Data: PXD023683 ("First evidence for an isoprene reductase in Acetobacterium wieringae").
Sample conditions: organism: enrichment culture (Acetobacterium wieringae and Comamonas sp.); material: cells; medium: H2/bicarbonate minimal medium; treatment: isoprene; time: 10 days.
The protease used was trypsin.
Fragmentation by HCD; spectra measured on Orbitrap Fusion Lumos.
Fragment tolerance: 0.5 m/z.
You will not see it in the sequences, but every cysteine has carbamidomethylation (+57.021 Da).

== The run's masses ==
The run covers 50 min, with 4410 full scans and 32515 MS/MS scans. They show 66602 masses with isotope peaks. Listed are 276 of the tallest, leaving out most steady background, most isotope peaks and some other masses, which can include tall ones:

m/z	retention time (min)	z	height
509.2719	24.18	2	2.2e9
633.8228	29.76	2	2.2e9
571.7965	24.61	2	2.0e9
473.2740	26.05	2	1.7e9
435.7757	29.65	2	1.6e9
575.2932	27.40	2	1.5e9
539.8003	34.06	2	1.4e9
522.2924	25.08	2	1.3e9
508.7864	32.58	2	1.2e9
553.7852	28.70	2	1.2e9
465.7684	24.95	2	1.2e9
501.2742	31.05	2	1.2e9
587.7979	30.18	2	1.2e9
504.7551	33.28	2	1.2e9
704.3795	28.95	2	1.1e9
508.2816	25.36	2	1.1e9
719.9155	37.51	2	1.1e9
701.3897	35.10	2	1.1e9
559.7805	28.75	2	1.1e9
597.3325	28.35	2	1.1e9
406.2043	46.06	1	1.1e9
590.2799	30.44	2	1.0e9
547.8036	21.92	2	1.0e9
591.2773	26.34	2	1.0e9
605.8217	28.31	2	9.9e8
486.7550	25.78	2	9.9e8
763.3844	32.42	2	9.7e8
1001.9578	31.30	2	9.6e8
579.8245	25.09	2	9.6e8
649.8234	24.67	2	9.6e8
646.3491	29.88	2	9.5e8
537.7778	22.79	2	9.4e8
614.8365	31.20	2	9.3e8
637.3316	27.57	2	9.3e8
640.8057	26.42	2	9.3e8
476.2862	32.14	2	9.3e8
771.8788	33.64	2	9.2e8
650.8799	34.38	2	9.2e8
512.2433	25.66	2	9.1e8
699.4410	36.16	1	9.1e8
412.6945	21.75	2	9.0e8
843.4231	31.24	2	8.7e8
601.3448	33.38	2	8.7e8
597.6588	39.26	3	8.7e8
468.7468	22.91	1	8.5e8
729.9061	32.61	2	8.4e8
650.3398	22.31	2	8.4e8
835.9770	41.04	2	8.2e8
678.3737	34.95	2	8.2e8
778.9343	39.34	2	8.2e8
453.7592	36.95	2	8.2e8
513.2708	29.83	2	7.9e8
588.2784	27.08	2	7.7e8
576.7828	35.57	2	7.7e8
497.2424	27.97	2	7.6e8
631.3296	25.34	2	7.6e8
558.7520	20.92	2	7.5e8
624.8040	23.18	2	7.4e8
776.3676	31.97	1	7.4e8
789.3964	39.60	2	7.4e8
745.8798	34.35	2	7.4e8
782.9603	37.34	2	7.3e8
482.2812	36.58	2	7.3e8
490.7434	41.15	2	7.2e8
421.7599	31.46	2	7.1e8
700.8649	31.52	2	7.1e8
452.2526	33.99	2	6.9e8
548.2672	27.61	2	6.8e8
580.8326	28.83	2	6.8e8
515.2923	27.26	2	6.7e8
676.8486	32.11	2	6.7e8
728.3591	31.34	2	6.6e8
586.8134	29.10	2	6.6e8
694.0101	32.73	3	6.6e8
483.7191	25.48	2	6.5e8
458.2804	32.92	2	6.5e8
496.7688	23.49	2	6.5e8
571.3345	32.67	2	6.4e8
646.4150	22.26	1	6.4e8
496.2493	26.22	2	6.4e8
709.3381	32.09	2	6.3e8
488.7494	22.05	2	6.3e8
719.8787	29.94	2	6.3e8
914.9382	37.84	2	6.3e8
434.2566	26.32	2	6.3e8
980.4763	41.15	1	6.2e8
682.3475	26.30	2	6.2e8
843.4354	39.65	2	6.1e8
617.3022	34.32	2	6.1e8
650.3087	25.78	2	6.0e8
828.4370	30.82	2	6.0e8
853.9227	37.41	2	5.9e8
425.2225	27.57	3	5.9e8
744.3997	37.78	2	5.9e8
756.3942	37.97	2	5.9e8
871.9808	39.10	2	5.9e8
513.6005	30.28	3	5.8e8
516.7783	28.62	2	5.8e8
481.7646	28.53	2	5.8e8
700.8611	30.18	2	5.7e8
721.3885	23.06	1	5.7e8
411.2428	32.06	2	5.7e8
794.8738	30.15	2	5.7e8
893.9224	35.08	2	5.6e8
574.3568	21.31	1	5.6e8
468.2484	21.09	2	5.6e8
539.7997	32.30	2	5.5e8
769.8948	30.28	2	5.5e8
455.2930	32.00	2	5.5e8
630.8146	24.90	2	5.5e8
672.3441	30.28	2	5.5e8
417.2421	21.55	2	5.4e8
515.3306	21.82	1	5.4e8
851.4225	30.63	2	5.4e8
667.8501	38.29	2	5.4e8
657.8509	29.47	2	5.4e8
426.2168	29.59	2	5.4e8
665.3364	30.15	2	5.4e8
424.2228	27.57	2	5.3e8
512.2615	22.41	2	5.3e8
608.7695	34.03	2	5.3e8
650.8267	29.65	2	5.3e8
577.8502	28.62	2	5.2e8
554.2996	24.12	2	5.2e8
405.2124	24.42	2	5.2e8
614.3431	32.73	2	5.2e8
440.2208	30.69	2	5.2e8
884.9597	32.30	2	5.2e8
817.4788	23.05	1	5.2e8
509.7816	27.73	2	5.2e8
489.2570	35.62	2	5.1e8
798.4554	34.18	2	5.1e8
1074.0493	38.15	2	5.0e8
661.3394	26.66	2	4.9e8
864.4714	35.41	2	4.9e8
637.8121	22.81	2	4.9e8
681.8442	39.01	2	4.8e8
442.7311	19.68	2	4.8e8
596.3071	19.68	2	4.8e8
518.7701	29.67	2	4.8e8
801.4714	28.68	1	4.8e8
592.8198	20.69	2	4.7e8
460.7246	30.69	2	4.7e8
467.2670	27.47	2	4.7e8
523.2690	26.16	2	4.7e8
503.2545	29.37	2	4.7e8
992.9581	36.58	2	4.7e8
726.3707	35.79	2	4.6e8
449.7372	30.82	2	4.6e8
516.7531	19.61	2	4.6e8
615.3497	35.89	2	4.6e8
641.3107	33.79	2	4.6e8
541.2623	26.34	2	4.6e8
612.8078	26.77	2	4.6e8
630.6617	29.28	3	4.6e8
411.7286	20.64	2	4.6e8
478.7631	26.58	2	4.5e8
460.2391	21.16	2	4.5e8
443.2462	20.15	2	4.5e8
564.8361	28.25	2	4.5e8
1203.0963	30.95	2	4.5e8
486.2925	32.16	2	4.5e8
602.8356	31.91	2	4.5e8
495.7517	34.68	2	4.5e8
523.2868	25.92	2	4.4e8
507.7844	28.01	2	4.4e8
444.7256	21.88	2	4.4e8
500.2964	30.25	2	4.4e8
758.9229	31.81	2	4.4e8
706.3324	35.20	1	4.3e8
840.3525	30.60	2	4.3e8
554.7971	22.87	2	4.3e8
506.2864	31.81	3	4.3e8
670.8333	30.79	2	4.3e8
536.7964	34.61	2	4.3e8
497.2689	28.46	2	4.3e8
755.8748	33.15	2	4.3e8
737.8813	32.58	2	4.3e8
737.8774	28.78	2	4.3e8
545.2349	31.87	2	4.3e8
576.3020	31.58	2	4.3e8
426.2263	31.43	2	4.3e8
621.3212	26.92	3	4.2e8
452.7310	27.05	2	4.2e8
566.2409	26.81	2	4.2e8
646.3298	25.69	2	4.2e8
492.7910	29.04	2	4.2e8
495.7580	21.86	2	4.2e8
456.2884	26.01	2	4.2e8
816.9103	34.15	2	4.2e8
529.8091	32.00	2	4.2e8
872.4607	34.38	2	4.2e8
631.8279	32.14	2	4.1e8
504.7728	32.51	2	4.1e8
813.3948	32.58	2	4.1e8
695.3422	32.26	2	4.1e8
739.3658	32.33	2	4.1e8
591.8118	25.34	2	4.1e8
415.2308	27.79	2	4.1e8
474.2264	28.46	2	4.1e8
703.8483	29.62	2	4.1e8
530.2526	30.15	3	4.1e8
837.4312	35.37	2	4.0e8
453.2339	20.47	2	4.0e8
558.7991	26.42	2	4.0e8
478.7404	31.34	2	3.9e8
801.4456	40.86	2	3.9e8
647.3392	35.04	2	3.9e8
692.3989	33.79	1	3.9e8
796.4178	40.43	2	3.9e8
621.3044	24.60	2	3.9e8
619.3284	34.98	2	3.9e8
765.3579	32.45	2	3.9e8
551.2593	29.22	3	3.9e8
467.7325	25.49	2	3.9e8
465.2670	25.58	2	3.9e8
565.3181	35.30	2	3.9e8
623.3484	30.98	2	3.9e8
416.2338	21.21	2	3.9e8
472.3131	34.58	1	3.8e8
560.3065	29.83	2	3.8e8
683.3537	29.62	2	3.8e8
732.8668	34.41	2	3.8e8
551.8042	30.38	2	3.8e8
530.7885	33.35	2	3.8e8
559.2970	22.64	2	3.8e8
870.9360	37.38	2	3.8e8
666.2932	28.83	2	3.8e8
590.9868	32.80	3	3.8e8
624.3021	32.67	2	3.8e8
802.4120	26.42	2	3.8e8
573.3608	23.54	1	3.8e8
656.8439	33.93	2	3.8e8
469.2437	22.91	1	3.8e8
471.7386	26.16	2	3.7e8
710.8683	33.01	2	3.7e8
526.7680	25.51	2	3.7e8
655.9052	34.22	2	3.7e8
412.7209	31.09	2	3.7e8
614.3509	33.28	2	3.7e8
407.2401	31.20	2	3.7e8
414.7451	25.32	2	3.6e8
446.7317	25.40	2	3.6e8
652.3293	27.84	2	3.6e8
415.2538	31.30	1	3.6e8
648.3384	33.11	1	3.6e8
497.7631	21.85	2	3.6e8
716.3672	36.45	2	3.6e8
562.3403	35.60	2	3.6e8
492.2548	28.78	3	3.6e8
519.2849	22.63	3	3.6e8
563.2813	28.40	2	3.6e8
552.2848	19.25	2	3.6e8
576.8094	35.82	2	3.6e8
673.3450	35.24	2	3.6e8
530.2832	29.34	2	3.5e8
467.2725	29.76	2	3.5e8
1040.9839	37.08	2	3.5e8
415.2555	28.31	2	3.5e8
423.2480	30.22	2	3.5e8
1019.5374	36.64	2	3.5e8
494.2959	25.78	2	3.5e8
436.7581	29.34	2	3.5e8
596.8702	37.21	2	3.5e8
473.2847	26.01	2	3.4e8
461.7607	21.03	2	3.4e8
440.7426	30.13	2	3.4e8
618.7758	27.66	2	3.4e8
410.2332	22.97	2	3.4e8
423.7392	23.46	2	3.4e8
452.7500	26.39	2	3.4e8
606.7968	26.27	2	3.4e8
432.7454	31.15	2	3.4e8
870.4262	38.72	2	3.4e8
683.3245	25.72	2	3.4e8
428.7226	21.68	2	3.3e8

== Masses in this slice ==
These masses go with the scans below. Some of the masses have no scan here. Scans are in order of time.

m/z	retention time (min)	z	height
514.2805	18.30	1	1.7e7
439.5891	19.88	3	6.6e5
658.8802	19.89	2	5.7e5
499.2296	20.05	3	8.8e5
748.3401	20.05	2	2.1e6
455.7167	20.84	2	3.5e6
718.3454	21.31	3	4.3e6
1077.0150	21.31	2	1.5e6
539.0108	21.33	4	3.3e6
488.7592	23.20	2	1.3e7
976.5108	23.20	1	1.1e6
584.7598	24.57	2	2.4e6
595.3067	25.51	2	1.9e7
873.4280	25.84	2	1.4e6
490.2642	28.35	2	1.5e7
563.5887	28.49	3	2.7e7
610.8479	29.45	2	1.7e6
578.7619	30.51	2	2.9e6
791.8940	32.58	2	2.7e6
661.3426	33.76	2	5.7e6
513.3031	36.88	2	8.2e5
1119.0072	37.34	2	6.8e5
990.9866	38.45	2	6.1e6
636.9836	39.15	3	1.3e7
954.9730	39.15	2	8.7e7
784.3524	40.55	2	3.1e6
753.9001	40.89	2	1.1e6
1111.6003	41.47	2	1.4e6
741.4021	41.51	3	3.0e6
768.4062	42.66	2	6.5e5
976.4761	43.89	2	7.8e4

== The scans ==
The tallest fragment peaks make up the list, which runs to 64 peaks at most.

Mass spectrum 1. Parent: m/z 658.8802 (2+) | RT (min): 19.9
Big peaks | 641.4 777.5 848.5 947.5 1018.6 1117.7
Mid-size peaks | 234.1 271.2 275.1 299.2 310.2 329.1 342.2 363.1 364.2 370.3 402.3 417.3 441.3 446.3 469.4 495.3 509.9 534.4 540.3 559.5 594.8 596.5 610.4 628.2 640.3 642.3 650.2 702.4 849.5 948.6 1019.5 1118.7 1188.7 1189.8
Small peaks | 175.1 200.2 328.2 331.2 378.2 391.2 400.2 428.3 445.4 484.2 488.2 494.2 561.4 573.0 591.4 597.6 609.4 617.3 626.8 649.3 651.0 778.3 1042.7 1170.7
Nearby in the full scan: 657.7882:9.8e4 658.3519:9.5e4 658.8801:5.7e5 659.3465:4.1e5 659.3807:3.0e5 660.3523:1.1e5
ID: KAVAVAGETSQKK (0.99)
Interpreted peaks: y(8) (848.5); y(10) (1018.6); y(7) (777.5); y(9) (947.5); y(11) (1117.7); y(10)+i (1019.5); y(8)+i (849.5); b(5) (469.4); parent-H2O(2+) (650.2); y(12) (1188.7); b(3) (299.2); b(4) (370.3); y(11)(2+) (559.5); y(11)+i (1118.7); a(5) (441.3); a(3) (271.2); y(12)+i (1189.8); a(4) (342.2); b(6) (540.3); y(9)+i (948.6); y(10)(2+) (509.9); y(2) (275.1); b(12) (1170.7); y(7)+i (778.3); b(11) (1042.7); y(5) (591.4); b(2) (200.2)

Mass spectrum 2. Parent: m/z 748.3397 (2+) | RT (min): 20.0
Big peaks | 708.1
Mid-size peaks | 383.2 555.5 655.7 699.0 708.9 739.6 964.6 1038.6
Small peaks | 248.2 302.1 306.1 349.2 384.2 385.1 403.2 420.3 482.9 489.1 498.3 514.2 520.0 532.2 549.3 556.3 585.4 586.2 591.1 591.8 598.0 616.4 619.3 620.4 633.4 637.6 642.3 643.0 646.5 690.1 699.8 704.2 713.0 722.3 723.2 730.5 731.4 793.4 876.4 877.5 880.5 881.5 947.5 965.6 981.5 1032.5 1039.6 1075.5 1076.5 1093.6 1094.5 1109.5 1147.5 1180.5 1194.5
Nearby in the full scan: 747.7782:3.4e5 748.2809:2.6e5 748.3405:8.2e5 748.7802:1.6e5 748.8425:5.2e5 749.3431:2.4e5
ID: ADDTESKEAEATTK (0.99)
Interpreted peaks: y(9) (964.6); y(12)(2+) (655.7); parent-H2O(2+) (739.6); y(11)(2+) (598.0); y(6) (620.4); y(8) (877.5); y(2) (248.2); b(3) (302.1); y(13)(2+) (713.0); y(4) (420.3); y(3) (349.2); b(10) or y(10)-NH3 (1076.5); y(9)+i (965.6); b(8) (876.4); y(10) (1093.6); b(4) (403.2); y(9)(2+) (482.9); b(6) (619.3); b(11) (1147.5); b(4)-H2O (385.1); b(5)-H2O (514.2); y(10)+i (1094.5); y(5) (549.3); b(5) (532.2); y(10)-H2O (1075.5)

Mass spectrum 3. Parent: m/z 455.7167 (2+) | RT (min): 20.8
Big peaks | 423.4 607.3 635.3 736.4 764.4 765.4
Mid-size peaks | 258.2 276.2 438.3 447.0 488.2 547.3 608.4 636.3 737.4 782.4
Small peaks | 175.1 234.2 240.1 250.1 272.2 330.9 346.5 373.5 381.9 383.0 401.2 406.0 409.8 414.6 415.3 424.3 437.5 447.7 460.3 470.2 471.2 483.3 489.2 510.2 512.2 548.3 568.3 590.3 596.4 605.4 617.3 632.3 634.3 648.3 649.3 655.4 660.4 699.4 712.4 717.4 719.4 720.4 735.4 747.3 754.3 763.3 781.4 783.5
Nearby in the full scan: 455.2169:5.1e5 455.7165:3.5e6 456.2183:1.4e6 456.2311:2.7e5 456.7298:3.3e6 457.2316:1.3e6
ID: RDESFEK (0.99)
Interpreted peaks: b(6) (764.4); y(3) (423.4); b(5) (635.3); b(6)+i (765.4); b(4) (488.2); parent-H2O(2+) (447.0); b(5)+i (636.3); y(2)-H2O (258.2); y(2) (276.2); b(4)+i (489.2); b(3) (401.2); b(4)-H2O (470.2); y(3)+i (424.3); b(6)-NH3 (747.3); b(2) (272.2); a(4) (460.3); b(5)-H2O (617.3); y(4) (510.2); y(6) (754.3)

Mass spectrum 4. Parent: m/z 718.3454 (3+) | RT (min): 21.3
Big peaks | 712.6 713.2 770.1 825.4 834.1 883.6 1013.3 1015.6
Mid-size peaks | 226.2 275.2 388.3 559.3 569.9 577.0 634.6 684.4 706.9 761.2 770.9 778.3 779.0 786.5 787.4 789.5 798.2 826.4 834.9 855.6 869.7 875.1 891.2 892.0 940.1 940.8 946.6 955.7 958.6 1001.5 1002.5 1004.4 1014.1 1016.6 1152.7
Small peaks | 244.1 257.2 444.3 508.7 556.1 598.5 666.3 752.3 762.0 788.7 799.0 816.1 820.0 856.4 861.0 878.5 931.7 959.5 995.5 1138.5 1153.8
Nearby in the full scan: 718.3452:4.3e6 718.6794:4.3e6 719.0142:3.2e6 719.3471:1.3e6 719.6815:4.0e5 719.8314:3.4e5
ID: KDEADGGNVDHGGDGNQVIKK (0.99)
Interpreted peaks: y(20)(2+) (1013.3); parent-H2O(3+) (712.6); b(17)(2+) (834.1); b(15)(2+) (713.2); b(18)(2+) (883.6); b(16)(2+) (770.1); y(10) (1015.6); y(2) (275.2); y(11)(2+) (577.0); y(16)(2+) (798.2); b(10) (1001.5); y(18)(2+) (891.2); y(17)(2+) (855.6); b(20)(2+) (1004.4); y(10)+i (1016.6); y(19)(2+) (955.7); b(11)(2+) (569.9); b(5) (559.3); b(8) (787.4); b(19)(2+) (940.1); y(3) (388.3); y(7) (786.5); y(9) (958.6); b(2)-H2O (226.2); y(11) (1152.7); b(10)+i (1002.5); y(12)(2+) (634.6); b(2) (244.1); b(11) (1138.5); b(4) (444.3); b(12)(2+) or y(5)-NH3 (598.5); y(10)(2+) (508.7); y(11)+i (1153.8); y(9)+i (959.5); y(2)-H2O (257.2)

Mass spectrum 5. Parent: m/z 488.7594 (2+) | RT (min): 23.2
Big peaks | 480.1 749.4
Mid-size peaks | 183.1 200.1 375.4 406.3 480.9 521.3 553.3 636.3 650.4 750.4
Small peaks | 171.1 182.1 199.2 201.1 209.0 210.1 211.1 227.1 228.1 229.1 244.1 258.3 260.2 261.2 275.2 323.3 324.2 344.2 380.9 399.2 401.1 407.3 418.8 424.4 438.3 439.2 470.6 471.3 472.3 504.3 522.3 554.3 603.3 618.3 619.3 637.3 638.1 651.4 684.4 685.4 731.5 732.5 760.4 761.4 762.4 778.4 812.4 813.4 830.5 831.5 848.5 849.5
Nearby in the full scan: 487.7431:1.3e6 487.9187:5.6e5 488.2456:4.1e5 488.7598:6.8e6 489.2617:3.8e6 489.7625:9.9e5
ID: VVQPEYNK (0.98)
Interpreted peaks: parent-H2O(2+) (480.1); y(4) or b(5) (553.3); b(4)-H2O or y(3)-H2O (406.3); y(5) (650.4); y(6)-NH3 (761.4); y(6)-H2O(2+) (380.9); b(7)-H2O (812.4); a(2) (171.1); y(5)+i (651.4); y(6)-H2O (760.4); b(2) (199.2); y(6)-NH3+i (762.4); b(7) (830.5); y(2)-NH3 (244.1); y(6) (778.4)

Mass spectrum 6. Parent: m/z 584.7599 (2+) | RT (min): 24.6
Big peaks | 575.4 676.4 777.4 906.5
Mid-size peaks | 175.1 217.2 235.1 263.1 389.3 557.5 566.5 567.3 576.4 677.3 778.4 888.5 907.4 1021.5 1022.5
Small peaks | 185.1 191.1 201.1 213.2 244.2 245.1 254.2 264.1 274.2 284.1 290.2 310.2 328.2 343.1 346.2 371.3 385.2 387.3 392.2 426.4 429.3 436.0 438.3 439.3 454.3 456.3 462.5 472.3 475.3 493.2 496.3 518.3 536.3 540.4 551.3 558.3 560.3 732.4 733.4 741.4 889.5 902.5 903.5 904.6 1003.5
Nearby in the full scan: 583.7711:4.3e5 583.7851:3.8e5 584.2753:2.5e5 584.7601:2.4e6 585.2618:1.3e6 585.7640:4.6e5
ID: FDETTGEVDR (0.99)
Interpreted peaks: y(5) (575.4); y(6) (676.4); y(8) (906.5); y(7) (777.4); y(9) (1021.5); b(2) (263.1); a(2) (235.1); y(7)+i (778.4); y(1) (175.1); y(5)+i (576.4); y(8)+i (907.4); y(6)+i (677.3); y(9)+i (1022.5); y(3) (389.3); y(8)-H2O (888.5); b(3) (392.2); y(4) (518.3); b(4) (493.2); y(2) (290.2); y(9)-H2O (1003.5); y(3)-H2O (371.3); b(4)-H2O (475.3)

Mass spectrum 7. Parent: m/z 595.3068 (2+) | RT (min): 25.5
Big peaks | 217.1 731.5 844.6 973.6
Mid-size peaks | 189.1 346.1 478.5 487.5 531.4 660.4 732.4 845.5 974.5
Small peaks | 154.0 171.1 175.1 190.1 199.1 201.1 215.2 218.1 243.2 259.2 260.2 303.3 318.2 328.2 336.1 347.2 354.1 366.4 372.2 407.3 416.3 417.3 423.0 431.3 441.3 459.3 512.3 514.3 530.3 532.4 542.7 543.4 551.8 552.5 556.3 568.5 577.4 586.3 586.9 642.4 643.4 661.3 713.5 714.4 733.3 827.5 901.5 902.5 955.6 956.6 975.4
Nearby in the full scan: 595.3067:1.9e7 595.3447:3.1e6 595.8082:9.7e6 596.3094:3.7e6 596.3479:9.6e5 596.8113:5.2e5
ID: SEELAEDIKR (0.99)
Interpreted peaks: y(6) (731.5); y(8) (973.6); y(7) (844.6); b(2) (217.1); b(3) (346.1); y(5) (660.4); y(6)+i (732.4); a(2) (189.1); y(7)+i (845.5); y(8)+i (974.5); y(8)-H2O(2+) (478.5); y(4) (531.4); y(8)(2+) (487.5); y(3) (416.3); y(7)(2+) (423.0); y(5)+i (661.3); y(1) (175.1); a(3) (318.2); y(8)-H2O (955.6); b(4) (459.3); b(3)-H2O (328.2); y(4)+i (532.4); y(9)(2+) (551.8); y(2) (303.3); y(3)+i (417.3); y(6)-NH3 (714.4); a(4) (431.3); y(5)-H2O (642.4); b(5) (530.3); b(4)-H2O (441.3); y(6)-H2O (713.5); y(7)-NH3 (827.5); b(5)-H2O (512.3); y(4)-NH3 (514.3); b(2)-H2O (199.1)

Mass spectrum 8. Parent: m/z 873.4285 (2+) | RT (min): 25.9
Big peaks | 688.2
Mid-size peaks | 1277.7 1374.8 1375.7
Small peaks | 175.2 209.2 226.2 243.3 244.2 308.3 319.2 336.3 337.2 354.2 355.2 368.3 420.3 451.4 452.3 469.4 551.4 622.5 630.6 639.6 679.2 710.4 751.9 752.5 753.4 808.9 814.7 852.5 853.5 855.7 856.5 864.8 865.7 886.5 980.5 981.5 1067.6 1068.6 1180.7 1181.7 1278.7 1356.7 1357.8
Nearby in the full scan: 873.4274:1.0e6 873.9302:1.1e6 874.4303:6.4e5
ID: ENKPPLSQTEAMSGTR (0.99)
Interpreted peaks: y(13)(2+) (688.2); y(13) (1374.8); y(13)+i (1375.7); y(12) (1277.7); parent-H2O(2+) (864.8); y(10) (1067.6); y(12)+i (1278.7); y(12)(2+) (639.6); y(14)(2+) (751.9); b(2)-H2O (226.2); y(13)-H2O(2+) (679.2); y(10)+i (1068.6); y(8) (852.5); y(9) (980.5); y(11) (1180.7); y(6) (622.5); y(13)-NH3 (1357.8); b(4) (469.4); b(2) (244.2); b(4)-H2O (451.4); y(11)+i (1181.7); y(9)+i (981.5); y(8)+i (853.5); y(4) (420.3); y(5) (551.4)

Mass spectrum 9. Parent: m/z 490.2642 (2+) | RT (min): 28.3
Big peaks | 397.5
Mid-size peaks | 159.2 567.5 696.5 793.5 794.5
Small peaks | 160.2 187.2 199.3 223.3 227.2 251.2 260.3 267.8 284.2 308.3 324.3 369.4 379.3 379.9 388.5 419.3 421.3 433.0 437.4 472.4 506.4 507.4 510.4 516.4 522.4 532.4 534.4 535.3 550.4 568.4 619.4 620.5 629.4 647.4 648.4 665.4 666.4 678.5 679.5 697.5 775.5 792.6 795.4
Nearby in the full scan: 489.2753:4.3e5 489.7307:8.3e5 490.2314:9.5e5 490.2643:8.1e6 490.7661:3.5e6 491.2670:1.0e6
ID: DAPEGLHIK (0.99)
Interpreted peaks: y(7)(2+) or y(3) (397.5); y(7) (793.5); y(6) (696.5); y(5) (567.5); a(2) (159.2); y(7)+i (794.5); y(6)+i (697.5); y(5)+i (568.4); b(2) (187.2); y(6)-H2O (678.5); y(2) (260.3); y(5)-NH3 (550.4); y(8)(2+) (433.0); b(3) (284.2); y(3)-H2O (379.3)

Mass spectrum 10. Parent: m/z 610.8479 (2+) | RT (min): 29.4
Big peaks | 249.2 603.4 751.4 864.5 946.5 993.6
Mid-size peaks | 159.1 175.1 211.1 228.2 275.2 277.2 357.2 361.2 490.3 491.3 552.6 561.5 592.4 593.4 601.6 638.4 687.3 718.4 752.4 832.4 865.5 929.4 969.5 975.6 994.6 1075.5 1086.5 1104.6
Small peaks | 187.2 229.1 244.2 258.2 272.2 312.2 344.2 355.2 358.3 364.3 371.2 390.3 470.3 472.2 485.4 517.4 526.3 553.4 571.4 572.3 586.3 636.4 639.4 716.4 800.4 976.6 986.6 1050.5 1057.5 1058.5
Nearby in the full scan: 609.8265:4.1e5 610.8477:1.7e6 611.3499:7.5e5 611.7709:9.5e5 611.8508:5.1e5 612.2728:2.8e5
ID: VQEILFTDKK (0.99)
Interpreted peaks: b(8) (946.5); y(8) (993.6); y(6) (751.4); y(7) (864.5); y(8)+i (994.6); b(2) (228.2); b(3) (357.2); y(5) (638.4); b(8)-NH3 (929.4); y(6)+i (752.4); y(7)+i (865.5); y(2) (275.2); b(2)-NH3 (211.1); y(8)-H2O (975.6); y(4) (491.3); y(9)-NH3 (1104.6); y(9)(2+) (561.5); b(9)-NH3 (1057.5); y(3) (390.3); b(4) (470.3); b(3)+i (358.3); y(5)+i (639.4)

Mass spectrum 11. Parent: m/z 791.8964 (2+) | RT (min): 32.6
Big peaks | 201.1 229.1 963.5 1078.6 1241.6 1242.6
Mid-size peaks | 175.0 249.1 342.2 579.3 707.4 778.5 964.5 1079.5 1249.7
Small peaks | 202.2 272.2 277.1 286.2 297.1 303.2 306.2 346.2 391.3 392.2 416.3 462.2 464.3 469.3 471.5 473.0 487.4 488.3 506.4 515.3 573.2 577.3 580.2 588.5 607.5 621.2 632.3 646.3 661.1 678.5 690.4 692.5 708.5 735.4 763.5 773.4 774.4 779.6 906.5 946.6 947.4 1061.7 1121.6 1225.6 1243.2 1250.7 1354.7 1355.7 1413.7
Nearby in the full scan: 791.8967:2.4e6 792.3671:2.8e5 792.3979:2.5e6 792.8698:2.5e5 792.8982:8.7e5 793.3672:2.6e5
ID: DIIYDGQAQYLQR (0.99)
Interpreted peaks: y(10) (1241.6); y(9) (1078.6); y(8) (963.5); a(2) (201.1); b(2) (229.1); y(10)+i (1242.6); y(6) (778.5); y(9)+i (1079.5); y(8)+i (964.5); b(3) (342.2); y(5) (707.4); y(4) (579.3); y(1) (175.0); y(11) (1354.7); y(3) (416.3); y(2) (303.2); b(4)-H2O (487.4); y(7) (906.5); y(6)+i (779.6); y(5)+i (708.5); y(5)-NH3 (690.4); y(11)+i (1355.7); b(4)-H2O+i (488.3); y(2)-NH3 (286.2)

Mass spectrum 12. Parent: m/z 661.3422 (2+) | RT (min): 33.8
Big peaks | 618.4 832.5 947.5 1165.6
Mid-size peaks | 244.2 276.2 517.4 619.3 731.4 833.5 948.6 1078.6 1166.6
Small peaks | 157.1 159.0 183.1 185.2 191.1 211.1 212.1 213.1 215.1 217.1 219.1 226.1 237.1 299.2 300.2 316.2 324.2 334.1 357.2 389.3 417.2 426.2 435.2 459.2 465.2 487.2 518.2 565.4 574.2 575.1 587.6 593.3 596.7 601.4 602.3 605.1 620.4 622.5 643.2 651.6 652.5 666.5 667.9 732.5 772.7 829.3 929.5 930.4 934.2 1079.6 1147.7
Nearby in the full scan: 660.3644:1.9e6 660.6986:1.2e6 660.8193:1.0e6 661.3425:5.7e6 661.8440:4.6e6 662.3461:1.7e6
ID: GVSMDTITQITR (0.99)
Interpreted peaks: y(8) (947.5); y(5) (618.4); y(10) (1165.6); y(7) (832.5); y(6) (731.4); y(8)+i (948.6); y(9) (1078.6); b(3) (244.2); y(10)+i (1166.6); y(7)+i (833.5); y(4) (517.4); y(5)+i (619.3); y(2) (276.2); b(2) (157.1); parent-H2O(2+) (652.5); y(6)+i (732.5); b(3)-H2O (226.1); y(3) (389.3); y(9)+i (1079.6); y(8)-H2O (929.5); y(5)-NH3 (601.4); b(4)-H2O (357.2); y(4)+i (518.2)

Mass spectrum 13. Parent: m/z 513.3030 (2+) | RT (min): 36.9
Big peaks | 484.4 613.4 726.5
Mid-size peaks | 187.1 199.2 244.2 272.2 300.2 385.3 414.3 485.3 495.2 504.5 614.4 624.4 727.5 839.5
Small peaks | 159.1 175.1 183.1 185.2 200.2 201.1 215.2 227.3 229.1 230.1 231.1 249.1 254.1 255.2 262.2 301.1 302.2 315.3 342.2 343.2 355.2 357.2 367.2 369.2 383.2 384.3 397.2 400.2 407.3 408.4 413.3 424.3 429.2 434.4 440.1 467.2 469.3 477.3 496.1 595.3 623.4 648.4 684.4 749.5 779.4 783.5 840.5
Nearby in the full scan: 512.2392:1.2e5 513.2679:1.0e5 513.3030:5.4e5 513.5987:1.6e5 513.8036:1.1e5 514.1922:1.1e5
ID: ADILEVIPR (0.99)
Interpreted peaks: y(5) (613.4); y(6) (726.5); y(4) (484.4); b(3) (300.2); y(6)+i (727.5); y(5)+i (614.4); y(3) (385.3); y(2) or a(3) (272.2); b(2) (187.1); y(7) (839.5); parent-H2O(2+) (504.5); a(2) (159.1); y(2)-NH3 (255.2); y(7)+i (840.5); b(4) (413.3); y(1) (175.1); y(5)-H2O (595.3)

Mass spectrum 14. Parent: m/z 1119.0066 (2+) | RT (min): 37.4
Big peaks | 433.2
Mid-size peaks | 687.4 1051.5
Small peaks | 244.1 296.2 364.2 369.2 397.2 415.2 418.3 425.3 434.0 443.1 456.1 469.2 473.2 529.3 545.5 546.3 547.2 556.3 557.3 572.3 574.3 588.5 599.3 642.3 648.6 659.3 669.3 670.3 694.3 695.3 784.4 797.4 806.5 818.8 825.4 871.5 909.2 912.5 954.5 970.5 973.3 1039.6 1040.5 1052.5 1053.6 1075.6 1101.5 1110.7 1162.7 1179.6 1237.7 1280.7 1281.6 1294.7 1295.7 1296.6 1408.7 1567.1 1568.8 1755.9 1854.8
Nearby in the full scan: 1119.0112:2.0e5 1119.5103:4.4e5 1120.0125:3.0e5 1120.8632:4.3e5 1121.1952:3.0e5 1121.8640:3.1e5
ID: not identified

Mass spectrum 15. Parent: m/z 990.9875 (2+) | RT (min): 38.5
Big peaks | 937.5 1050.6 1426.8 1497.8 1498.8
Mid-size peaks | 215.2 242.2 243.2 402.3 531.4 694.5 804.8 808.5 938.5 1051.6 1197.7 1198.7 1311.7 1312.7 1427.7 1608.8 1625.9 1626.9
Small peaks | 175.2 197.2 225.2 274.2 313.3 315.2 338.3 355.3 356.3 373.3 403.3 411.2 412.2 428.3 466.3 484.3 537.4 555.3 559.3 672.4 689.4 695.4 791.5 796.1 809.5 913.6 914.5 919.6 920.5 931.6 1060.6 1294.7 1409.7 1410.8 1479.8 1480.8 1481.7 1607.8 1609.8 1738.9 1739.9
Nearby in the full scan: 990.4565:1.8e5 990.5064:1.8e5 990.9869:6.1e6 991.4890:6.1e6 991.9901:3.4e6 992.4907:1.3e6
ID: EILQADNFLENYEGAVR (0.99)
Interpreted peaks: y(13) (1497.8); y(12) (1426.8); y(9) (1050.6); y(13)+i (1498.8); y(8) (937.5); y(11) (1311.7); y(7) (808.5); y(12)+i (1427.7); y(10) (1197.7); b(2) (243.2); a(2) (215.2); y(4) (402.3); y(14) (1625.9); y(9)+i (1051.6); y(11)+i (1312.7); y(8)+i (938.5); y(14)+i (1626.9); y(5) (531.4); y(6) (694.5); y(14)-NH3 (1608.8); y(10)+i (1198.7); y(14)-H2O(2+) (804.8); b(3)-H2O (338.3); y(7)+i (809.5); y(13)-NH3 (1480.8); y(14)-NH3+i (1609.8); y(1) (175.2); y(15) (1738.9); b(3) (356.3); y(12)-NH3 (1409.7); y(15)+i (1739.9); b(8)-H2O (913.6); y(8)-H2O (919.6); b(4)-H2O (466.3); b(2)-H2O (225.2); b(8) (931.6); y(2) (274.2); y(13)-NH3+i (1481.7); y(14)-H2O (1607.8); y(11)-NH3 (1294.7); b(4) (484.3); b(5)-H2O (537.4); y(6)+i (695.4); y(12)-NH3+i (1410.8); b(5) (555.3); y(4)+i (403.3); y(7)-NH3 (791.5); y(13)-H2O (1479.8)

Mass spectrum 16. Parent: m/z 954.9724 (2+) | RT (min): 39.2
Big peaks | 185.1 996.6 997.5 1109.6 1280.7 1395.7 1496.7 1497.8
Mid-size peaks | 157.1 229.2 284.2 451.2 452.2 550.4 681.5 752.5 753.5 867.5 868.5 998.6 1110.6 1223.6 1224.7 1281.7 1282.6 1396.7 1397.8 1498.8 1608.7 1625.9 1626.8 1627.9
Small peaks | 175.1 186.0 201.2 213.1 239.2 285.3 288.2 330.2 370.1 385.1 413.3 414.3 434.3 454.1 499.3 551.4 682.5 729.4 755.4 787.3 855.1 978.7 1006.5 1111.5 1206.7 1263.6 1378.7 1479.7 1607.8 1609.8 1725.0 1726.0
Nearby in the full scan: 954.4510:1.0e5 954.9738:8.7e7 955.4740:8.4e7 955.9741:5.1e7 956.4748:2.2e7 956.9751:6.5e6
ID: ALVETDGNIEDAMVYLR (0.99)
Interpreted peaks: y(8) (996.6); y(11) (1280.7); y(13) (1496.7); b(2) (185.1); y(13)+i (1497.8); y(12) (1395.7); y(9) (1109.6); y(8)+i (997.5); y(12)+i (1396.7); y(14) (1625.9); y(6) (752.5); y(14)+i (1626.8); y(11)+i (1281.7); y(7) (867.5); y(3) (451.2); y(1)-H2O or a(2) (157.1); y(7)+i (868.5); y(10) (1223.6); y(5) (681.5); y(4) (550.4); y(6)+i (753.5); y(9)+i (1110.6); y(10)+i (1224.7); b(3) (284.2); y(14)-NH3 (1608.7); y(3)+i (452.2); y(14)-NH3+i (1609.8); y(1) (175.1); b(4) (413.3); y(14)-H2O (1607.8); y(15) (1725.0); y(2) (288.2); y(15)+i (1726.0); y(12)-NH3 (1378.7); y(13)-NH3 (1479.7); y(11)-NH3 (1263.6); y(8)-H2O (978.7); y(4)+i (551.4); y(3)-NH3 (434.3); y(10)-NH3 (1206.7)

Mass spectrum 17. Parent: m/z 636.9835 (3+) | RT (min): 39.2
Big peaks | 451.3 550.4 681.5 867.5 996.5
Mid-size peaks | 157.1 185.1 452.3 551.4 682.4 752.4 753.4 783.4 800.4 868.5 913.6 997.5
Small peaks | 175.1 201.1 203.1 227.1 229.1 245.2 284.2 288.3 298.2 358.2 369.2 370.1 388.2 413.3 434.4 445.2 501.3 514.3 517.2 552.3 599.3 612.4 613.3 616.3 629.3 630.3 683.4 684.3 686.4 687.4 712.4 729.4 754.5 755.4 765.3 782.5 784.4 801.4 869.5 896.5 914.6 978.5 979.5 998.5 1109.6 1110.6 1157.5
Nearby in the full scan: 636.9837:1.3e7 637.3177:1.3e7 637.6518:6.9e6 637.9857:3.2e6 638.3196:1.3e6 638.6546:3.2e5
The same neutral mass as scan 16, at another charge and at about the same time. Recurring here: that scan's y(2), y(3), y(4), y(5), y(6), y(7), y(8) and y(9).
ID: ALVETDGNIEDAMVYLR (0.99)
Interpreted peaks: y(7) (867.5); y(4) (550.4); y(8) (996.5); y(5) (681.5); y(3) (451.3); y(6) (752.4); y(7)+i (868.5); y(8)+i (997.5); b(2) (185.1); b(8) (800.4); y(1)-H2O or a(2) (157.1); y(4)+i (551.4); y(5)+i (682.4); y(6)+i (753.4); b(9) (913.6); b(8)-NH3 (783.4); y(3)+i (452.3); y(1) (175.1); y(8)-H2O (978.5); b(8)+i (801.4); y(2) (288.3); y(9) (1109.6); b(3) (284.2); b(8)-H2O (782.5); b(4) (413.3); b(9)-NH3 (896.5); b(9)+i (914.6); b(6) (629.3); b(7) (686.4); b(11) (1157.5); b(5) (514.3); b(8)-NH3+i (784.4); y(9)+i (1110.6)

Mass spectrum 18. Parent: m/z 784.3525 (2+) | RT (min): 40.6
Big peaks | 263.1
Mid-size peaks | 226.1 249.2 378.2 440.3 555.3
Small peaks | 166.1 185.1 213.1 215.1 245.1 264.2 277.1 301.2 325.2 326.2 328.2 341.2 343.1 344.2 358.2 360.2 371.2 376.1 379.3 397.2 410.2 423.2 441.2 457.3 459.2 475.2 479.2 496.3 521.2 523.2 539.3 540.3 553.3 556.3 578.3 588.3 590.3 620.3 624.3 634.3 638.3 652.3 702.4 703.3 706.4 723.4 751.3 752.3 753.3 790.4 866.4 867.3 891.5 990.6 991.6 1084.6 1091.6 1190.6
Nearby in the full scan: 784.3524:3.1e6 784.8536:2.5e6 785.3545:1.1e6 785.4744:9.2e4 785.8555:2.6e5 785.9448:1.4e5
ID: LYMDEVDPQVDPF (0.99)
Interpreted peaks: y(2) (263.1); y(3) (378.2); a(2) (249.2); b(2) (277.1); b(7) (866.4); y(6) (702.4); b(5) (652.3); b(4) (523.2); b(6) (751.3); b(9) (1091.6); a(5) (624.3); y(3)-H2O (360.2); y(4)-H2O (459.2); y(2)-H2O (245.1); b(7)+i (867.3); y(3)+i (379.3); y(6)+i (703.3); y(1) (166.1); a(6) (723.4); b(5)-H2O (634.3); b(10) (1190.6); y(5)-NH3 (588.3); b(6)+i (752.3)

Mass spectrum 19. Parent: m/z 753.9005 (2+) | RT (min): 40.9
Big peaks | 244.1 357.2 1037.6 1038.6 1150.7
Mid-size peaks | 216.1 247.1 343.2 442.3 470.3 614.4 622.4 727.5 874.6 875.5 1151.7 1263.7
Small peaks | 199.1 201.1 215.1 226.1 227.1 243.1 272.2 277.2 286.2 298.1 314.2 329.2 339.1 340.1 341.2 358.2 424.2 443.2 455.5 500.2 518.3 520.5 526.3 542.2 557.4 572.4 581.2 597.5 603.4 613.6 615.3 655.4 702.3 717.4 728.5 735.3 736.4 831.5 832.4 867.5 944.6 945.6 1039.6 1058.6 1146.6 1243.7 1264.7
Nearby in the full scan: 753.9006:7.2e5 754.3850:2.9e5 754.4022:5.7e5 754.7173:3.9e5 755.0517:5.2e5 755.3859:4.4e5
ID: NEIIYFLGDGLPR (0.99)
Interpreted peaks: y(9) (1037.6); y(10) (1150.7); b(3) (357.2); b(2) (244.1); y(9)+i (1038.6); y(8) (874.6); y(4) (442.3); y(10)+i (1151.7); y(6) (614.4); y(7) (727.5); y(11) (1263.7); a(2) (216.1); b(4) (470.3); a(3) (329.2); y(11)+i (1264.7); y(4)+i (443.2); y(2) (272.2); y(5) (557.4); b(2)-H2O (226.1); b(3)+i (358.2); y(7)+i (728.5); y(6)-NH3 (597.5); b(3)-NH3 (340.1); y(4)-H2O (424.2); b(3)-H2O (339.1)

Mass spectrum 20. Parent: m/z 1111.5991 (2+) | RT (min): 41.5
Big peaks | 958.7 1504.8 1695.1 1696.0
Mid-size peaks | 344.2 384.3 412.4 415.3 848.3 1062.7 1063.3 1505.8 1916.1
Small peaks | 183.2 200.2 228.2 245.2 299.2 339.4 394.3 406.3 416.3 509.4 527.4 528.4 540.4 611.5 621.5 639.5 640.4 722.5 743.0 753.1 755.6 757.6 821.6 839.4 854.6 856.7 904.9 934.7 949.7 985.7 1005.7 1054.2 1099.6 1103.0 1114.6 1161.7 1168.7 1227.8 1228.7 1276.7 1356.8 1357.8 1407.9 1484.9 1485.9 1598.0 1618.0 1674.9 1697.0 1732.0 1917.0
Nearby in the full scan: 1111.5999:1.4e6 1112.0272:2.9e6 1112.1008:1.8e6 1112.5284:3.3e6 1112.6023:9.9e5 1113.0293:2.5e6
ID: DEVAIPLKEIEEVTEPVVGR (0.99)
Interpreted peaks: y(15) (1695.1); y(15)(2+) (848.3); b(4) (415.3); b(3) (344.2); y(4)-H2O (412.4); y(12) (1356.8); y(5) (527.4); y(6)-NH3 (639.5); y(5)-H2O (509.4); y(10) (1114.6); y(11) (1227.8); y(13) (1484.9); y(16)(2+) (904.9); b(5) (528.4); y(12)+i (1357.8); y(7) (757.6); b(2) (245.2); y(9) (985.7); y(8) (856.7); y(13)(2+) (743.0); b(4)+i (416.3); y(14) (1598.0); y(13)+i (1485.9); y(6)-NH3+i (640.4); y(11)+i (1228.7); y(19)(2+) (1054.2)

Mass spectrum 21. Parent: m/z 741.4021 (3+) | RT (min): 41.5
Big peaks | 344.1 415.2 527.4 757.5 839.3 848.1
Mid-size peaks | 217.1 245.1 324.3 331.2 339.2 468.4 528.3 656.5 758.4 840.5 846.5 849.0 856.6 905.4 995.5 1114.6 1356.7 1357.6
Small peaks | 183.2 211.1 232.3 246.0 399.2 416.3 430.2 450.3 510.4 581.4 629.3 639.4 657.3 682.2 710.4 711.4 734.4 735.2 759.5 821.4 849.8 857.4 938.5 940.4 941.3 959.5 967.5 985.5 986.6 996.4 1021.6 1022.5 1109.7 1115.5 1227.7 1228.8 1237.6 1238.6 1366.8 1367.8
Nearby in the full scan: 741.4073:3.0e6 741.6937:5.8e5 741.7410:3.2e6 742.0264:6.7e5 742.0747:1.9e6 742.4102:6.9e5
Same neutral mass as scan 20, at another charge and at about the same time. The peaks in common include scan 20's y(5), y(7), y(8), y(9), y(10), y(11), y(12) and y(15)(2+).
ID: DEVAIPLKEIEEVTEPVVGR (0.99)
Interpreted peaks: y(5) (527.4); y(15)(2+) (848.1); y(7) (757.5); b(4) (415.2); b(3) (344.1); b(2) (245.1); y(7)+i (758.4); y(10) (1114.6); y(6) (656.5); y(12) (1356.7); b(9) (995.5); a(2) (217.1); y(3) (331.2); y(8) (856.6); y(12)+i (1357.6); y(10)+i (1115.5); a(7) (710.4); y(8)+i (857.4); y(6)-NH3 (639.4); b(12) (1366.8); y(11) (1227.7); y(5)-NH3 or b(5)-H2O (510.4); b(11) (1237.6); y(2) (232.3); y(9) (985.5); y(4) (430.2); y(6)+i (657.3); y(17)(2+) (940.4); b(12)+i (1367.8); b(4)+i (416.3); b(11)+i (1238.6); b(9)+i (996.4)

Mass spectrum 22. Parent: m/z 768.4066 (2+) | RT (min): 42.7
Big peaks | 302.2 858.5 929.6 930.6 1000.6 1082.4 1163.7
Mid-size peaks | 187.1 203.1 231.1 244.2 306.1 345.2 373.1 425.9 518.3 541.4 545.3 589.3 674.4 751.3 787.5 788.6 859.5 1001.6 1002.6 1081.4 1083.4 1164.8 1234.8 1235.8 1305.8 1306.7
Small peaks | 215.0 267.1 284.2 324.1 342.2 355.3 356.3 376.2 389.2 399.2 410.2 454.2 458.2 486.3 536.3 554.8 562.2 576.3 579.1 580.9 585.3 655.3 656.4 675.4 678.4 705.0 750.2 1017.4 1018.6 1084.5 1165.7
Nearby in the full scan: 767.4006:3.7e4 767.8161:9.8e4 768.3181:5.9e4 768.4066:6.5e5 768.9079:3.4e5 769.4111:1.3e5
ID: TEAAYAAAIESLLGR (0.99)
Interpreted peaks: y(10) (1000.6); y(9) (929.6); y(11) (1163.7); y(8) (858.5); y(9)+i (930.6); b(3) (302.2); y(10)+i (1001.6); y(6) (674.4); b(2) (231.1); y(11)+i (1164.8); y(13) (1305.8); y(8)+i (859.5); y(12) (1234.8); y(7) (787.5); y(13)+i (1306.7); a(2) (203.1); b(4) (373.1); b(5)-H2O (518.3); y(3) or a(4) (345.2); b(6)-H2O (589.3); y(5) (545.3); y(6)+i (675.4); b(4)-H2O (355.3); b(5) (536.3); b(3)-H2O (284.2); b(7) (678.4); y(4) (458.2)

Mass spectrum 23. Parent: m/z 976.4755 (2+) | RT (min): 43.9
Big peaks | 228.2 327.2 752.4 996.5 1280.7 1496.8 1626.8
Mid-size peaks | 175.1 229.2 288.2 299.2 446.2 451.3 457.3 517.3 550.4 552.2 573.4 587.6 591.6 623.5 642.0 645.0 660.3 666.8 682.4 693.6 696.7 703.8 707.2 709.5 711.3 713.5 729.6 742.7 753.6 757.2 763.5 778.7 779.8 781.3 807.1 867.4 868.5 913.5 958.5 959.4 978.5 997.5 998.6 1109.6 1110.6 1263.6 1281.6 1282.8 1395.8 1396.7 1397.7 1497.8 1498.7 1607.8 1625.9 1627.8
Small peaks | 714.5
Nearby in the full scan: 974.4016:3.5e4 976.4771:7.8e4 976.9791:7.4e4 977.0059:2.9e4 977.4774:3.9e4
Against scan 16, the neutral mass is about 43.01 Da heavier. Recurring here: that scan's y(6), y(7), y(8), y(9), y(11), y(12), y(13) and y(14). Moved by the same mass: scan 16's b(2) to 228.2, b(3) to 327.2.
ID: (carb)-ALVETDGNIEDAMVYLR (0.80)
Interpreted peaks: b(2) (228.2); y(6) (752.4); y(8) (996.5); b(3) (327.2); y(14)+i (1626.8); y(11) (1280.7); y(13) (1496.8); y(14) (1625.9); y(12) (1395.8); y(11)+i (1281.6); y(9) (1109.6); y(3) (451.3); y(12)+i (1396.7); b(7) (729.6); y(13)+i (1497.8); y(4) (550.4); y(6)+i (753.6); y(7) (867.4); y(8)+i (997.5); y(9)+i (1110.6); y(8)-H2O (978.5); y(2) (288.2); a(3) (299.2); y(1) (175.1); y(14)-H2O (1607.8); b(7)-H2O (711.3); y(7)+i (868.5); y(11)-NH3 (1263.6)

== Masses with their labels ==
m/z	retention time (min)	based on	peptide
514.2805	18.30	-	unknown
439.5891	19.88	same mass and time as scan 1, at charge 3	KAVAVAGETSQKK
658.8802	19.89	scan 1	KAVAVAGETSQKK
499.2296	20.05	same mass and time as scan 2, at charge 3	ADDTESKEAEATTK
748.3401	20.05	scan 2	ADDTESKEAEATTK
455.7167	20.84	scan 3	RDESFEK
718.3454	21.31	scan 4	KDEADGGNVDHGGDGNQVIKK
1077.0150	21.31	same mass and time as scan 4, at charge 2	KDEADGGNVDHGGDGNQVIKK
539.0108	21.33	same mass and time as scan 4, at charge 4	KDEADGGNVDHGGDGNQVIKK
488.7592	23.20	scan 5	VVQPEYNK
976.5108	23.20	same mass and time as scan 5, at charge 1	VVQPEYNK
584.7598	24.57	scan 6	FDETTGEVDR
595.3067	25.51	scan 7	SEELAEDIKR
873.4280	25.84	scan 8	ENKPPLSQTEAMSGTR
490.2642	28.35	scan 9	DAPEGLHIK
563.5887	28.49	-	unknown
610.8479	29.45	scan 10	VQEILFTDKK
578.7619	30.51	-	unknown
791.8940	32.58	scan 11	DIIYDGQAQYLQR
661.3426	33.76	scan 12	GVSMDTITQITR
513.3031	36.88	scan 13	ADILEVIPR
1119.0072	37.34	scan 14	unknown
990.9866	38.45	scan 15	EILQADNFLENYEGAVR
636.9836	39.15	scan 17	ALVETDGNIEDAMVYLR
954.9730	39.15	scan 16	ALVETDGNIEDAMVYLR
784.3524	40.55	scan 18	LYMDEVDPQVDPF
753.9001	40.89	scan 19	NEIIYFLGDGLPR
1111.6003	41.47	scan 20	DEVAIPLKEIEEVTEPVVGR
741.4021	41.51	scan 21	DEVAIPLKEIEEVTEPVVGR
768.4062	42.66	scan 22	TEAAYAAAIESLLGR
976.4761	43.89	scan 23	(carb)-ALVETDGNIEDAMVYLR (uncertain)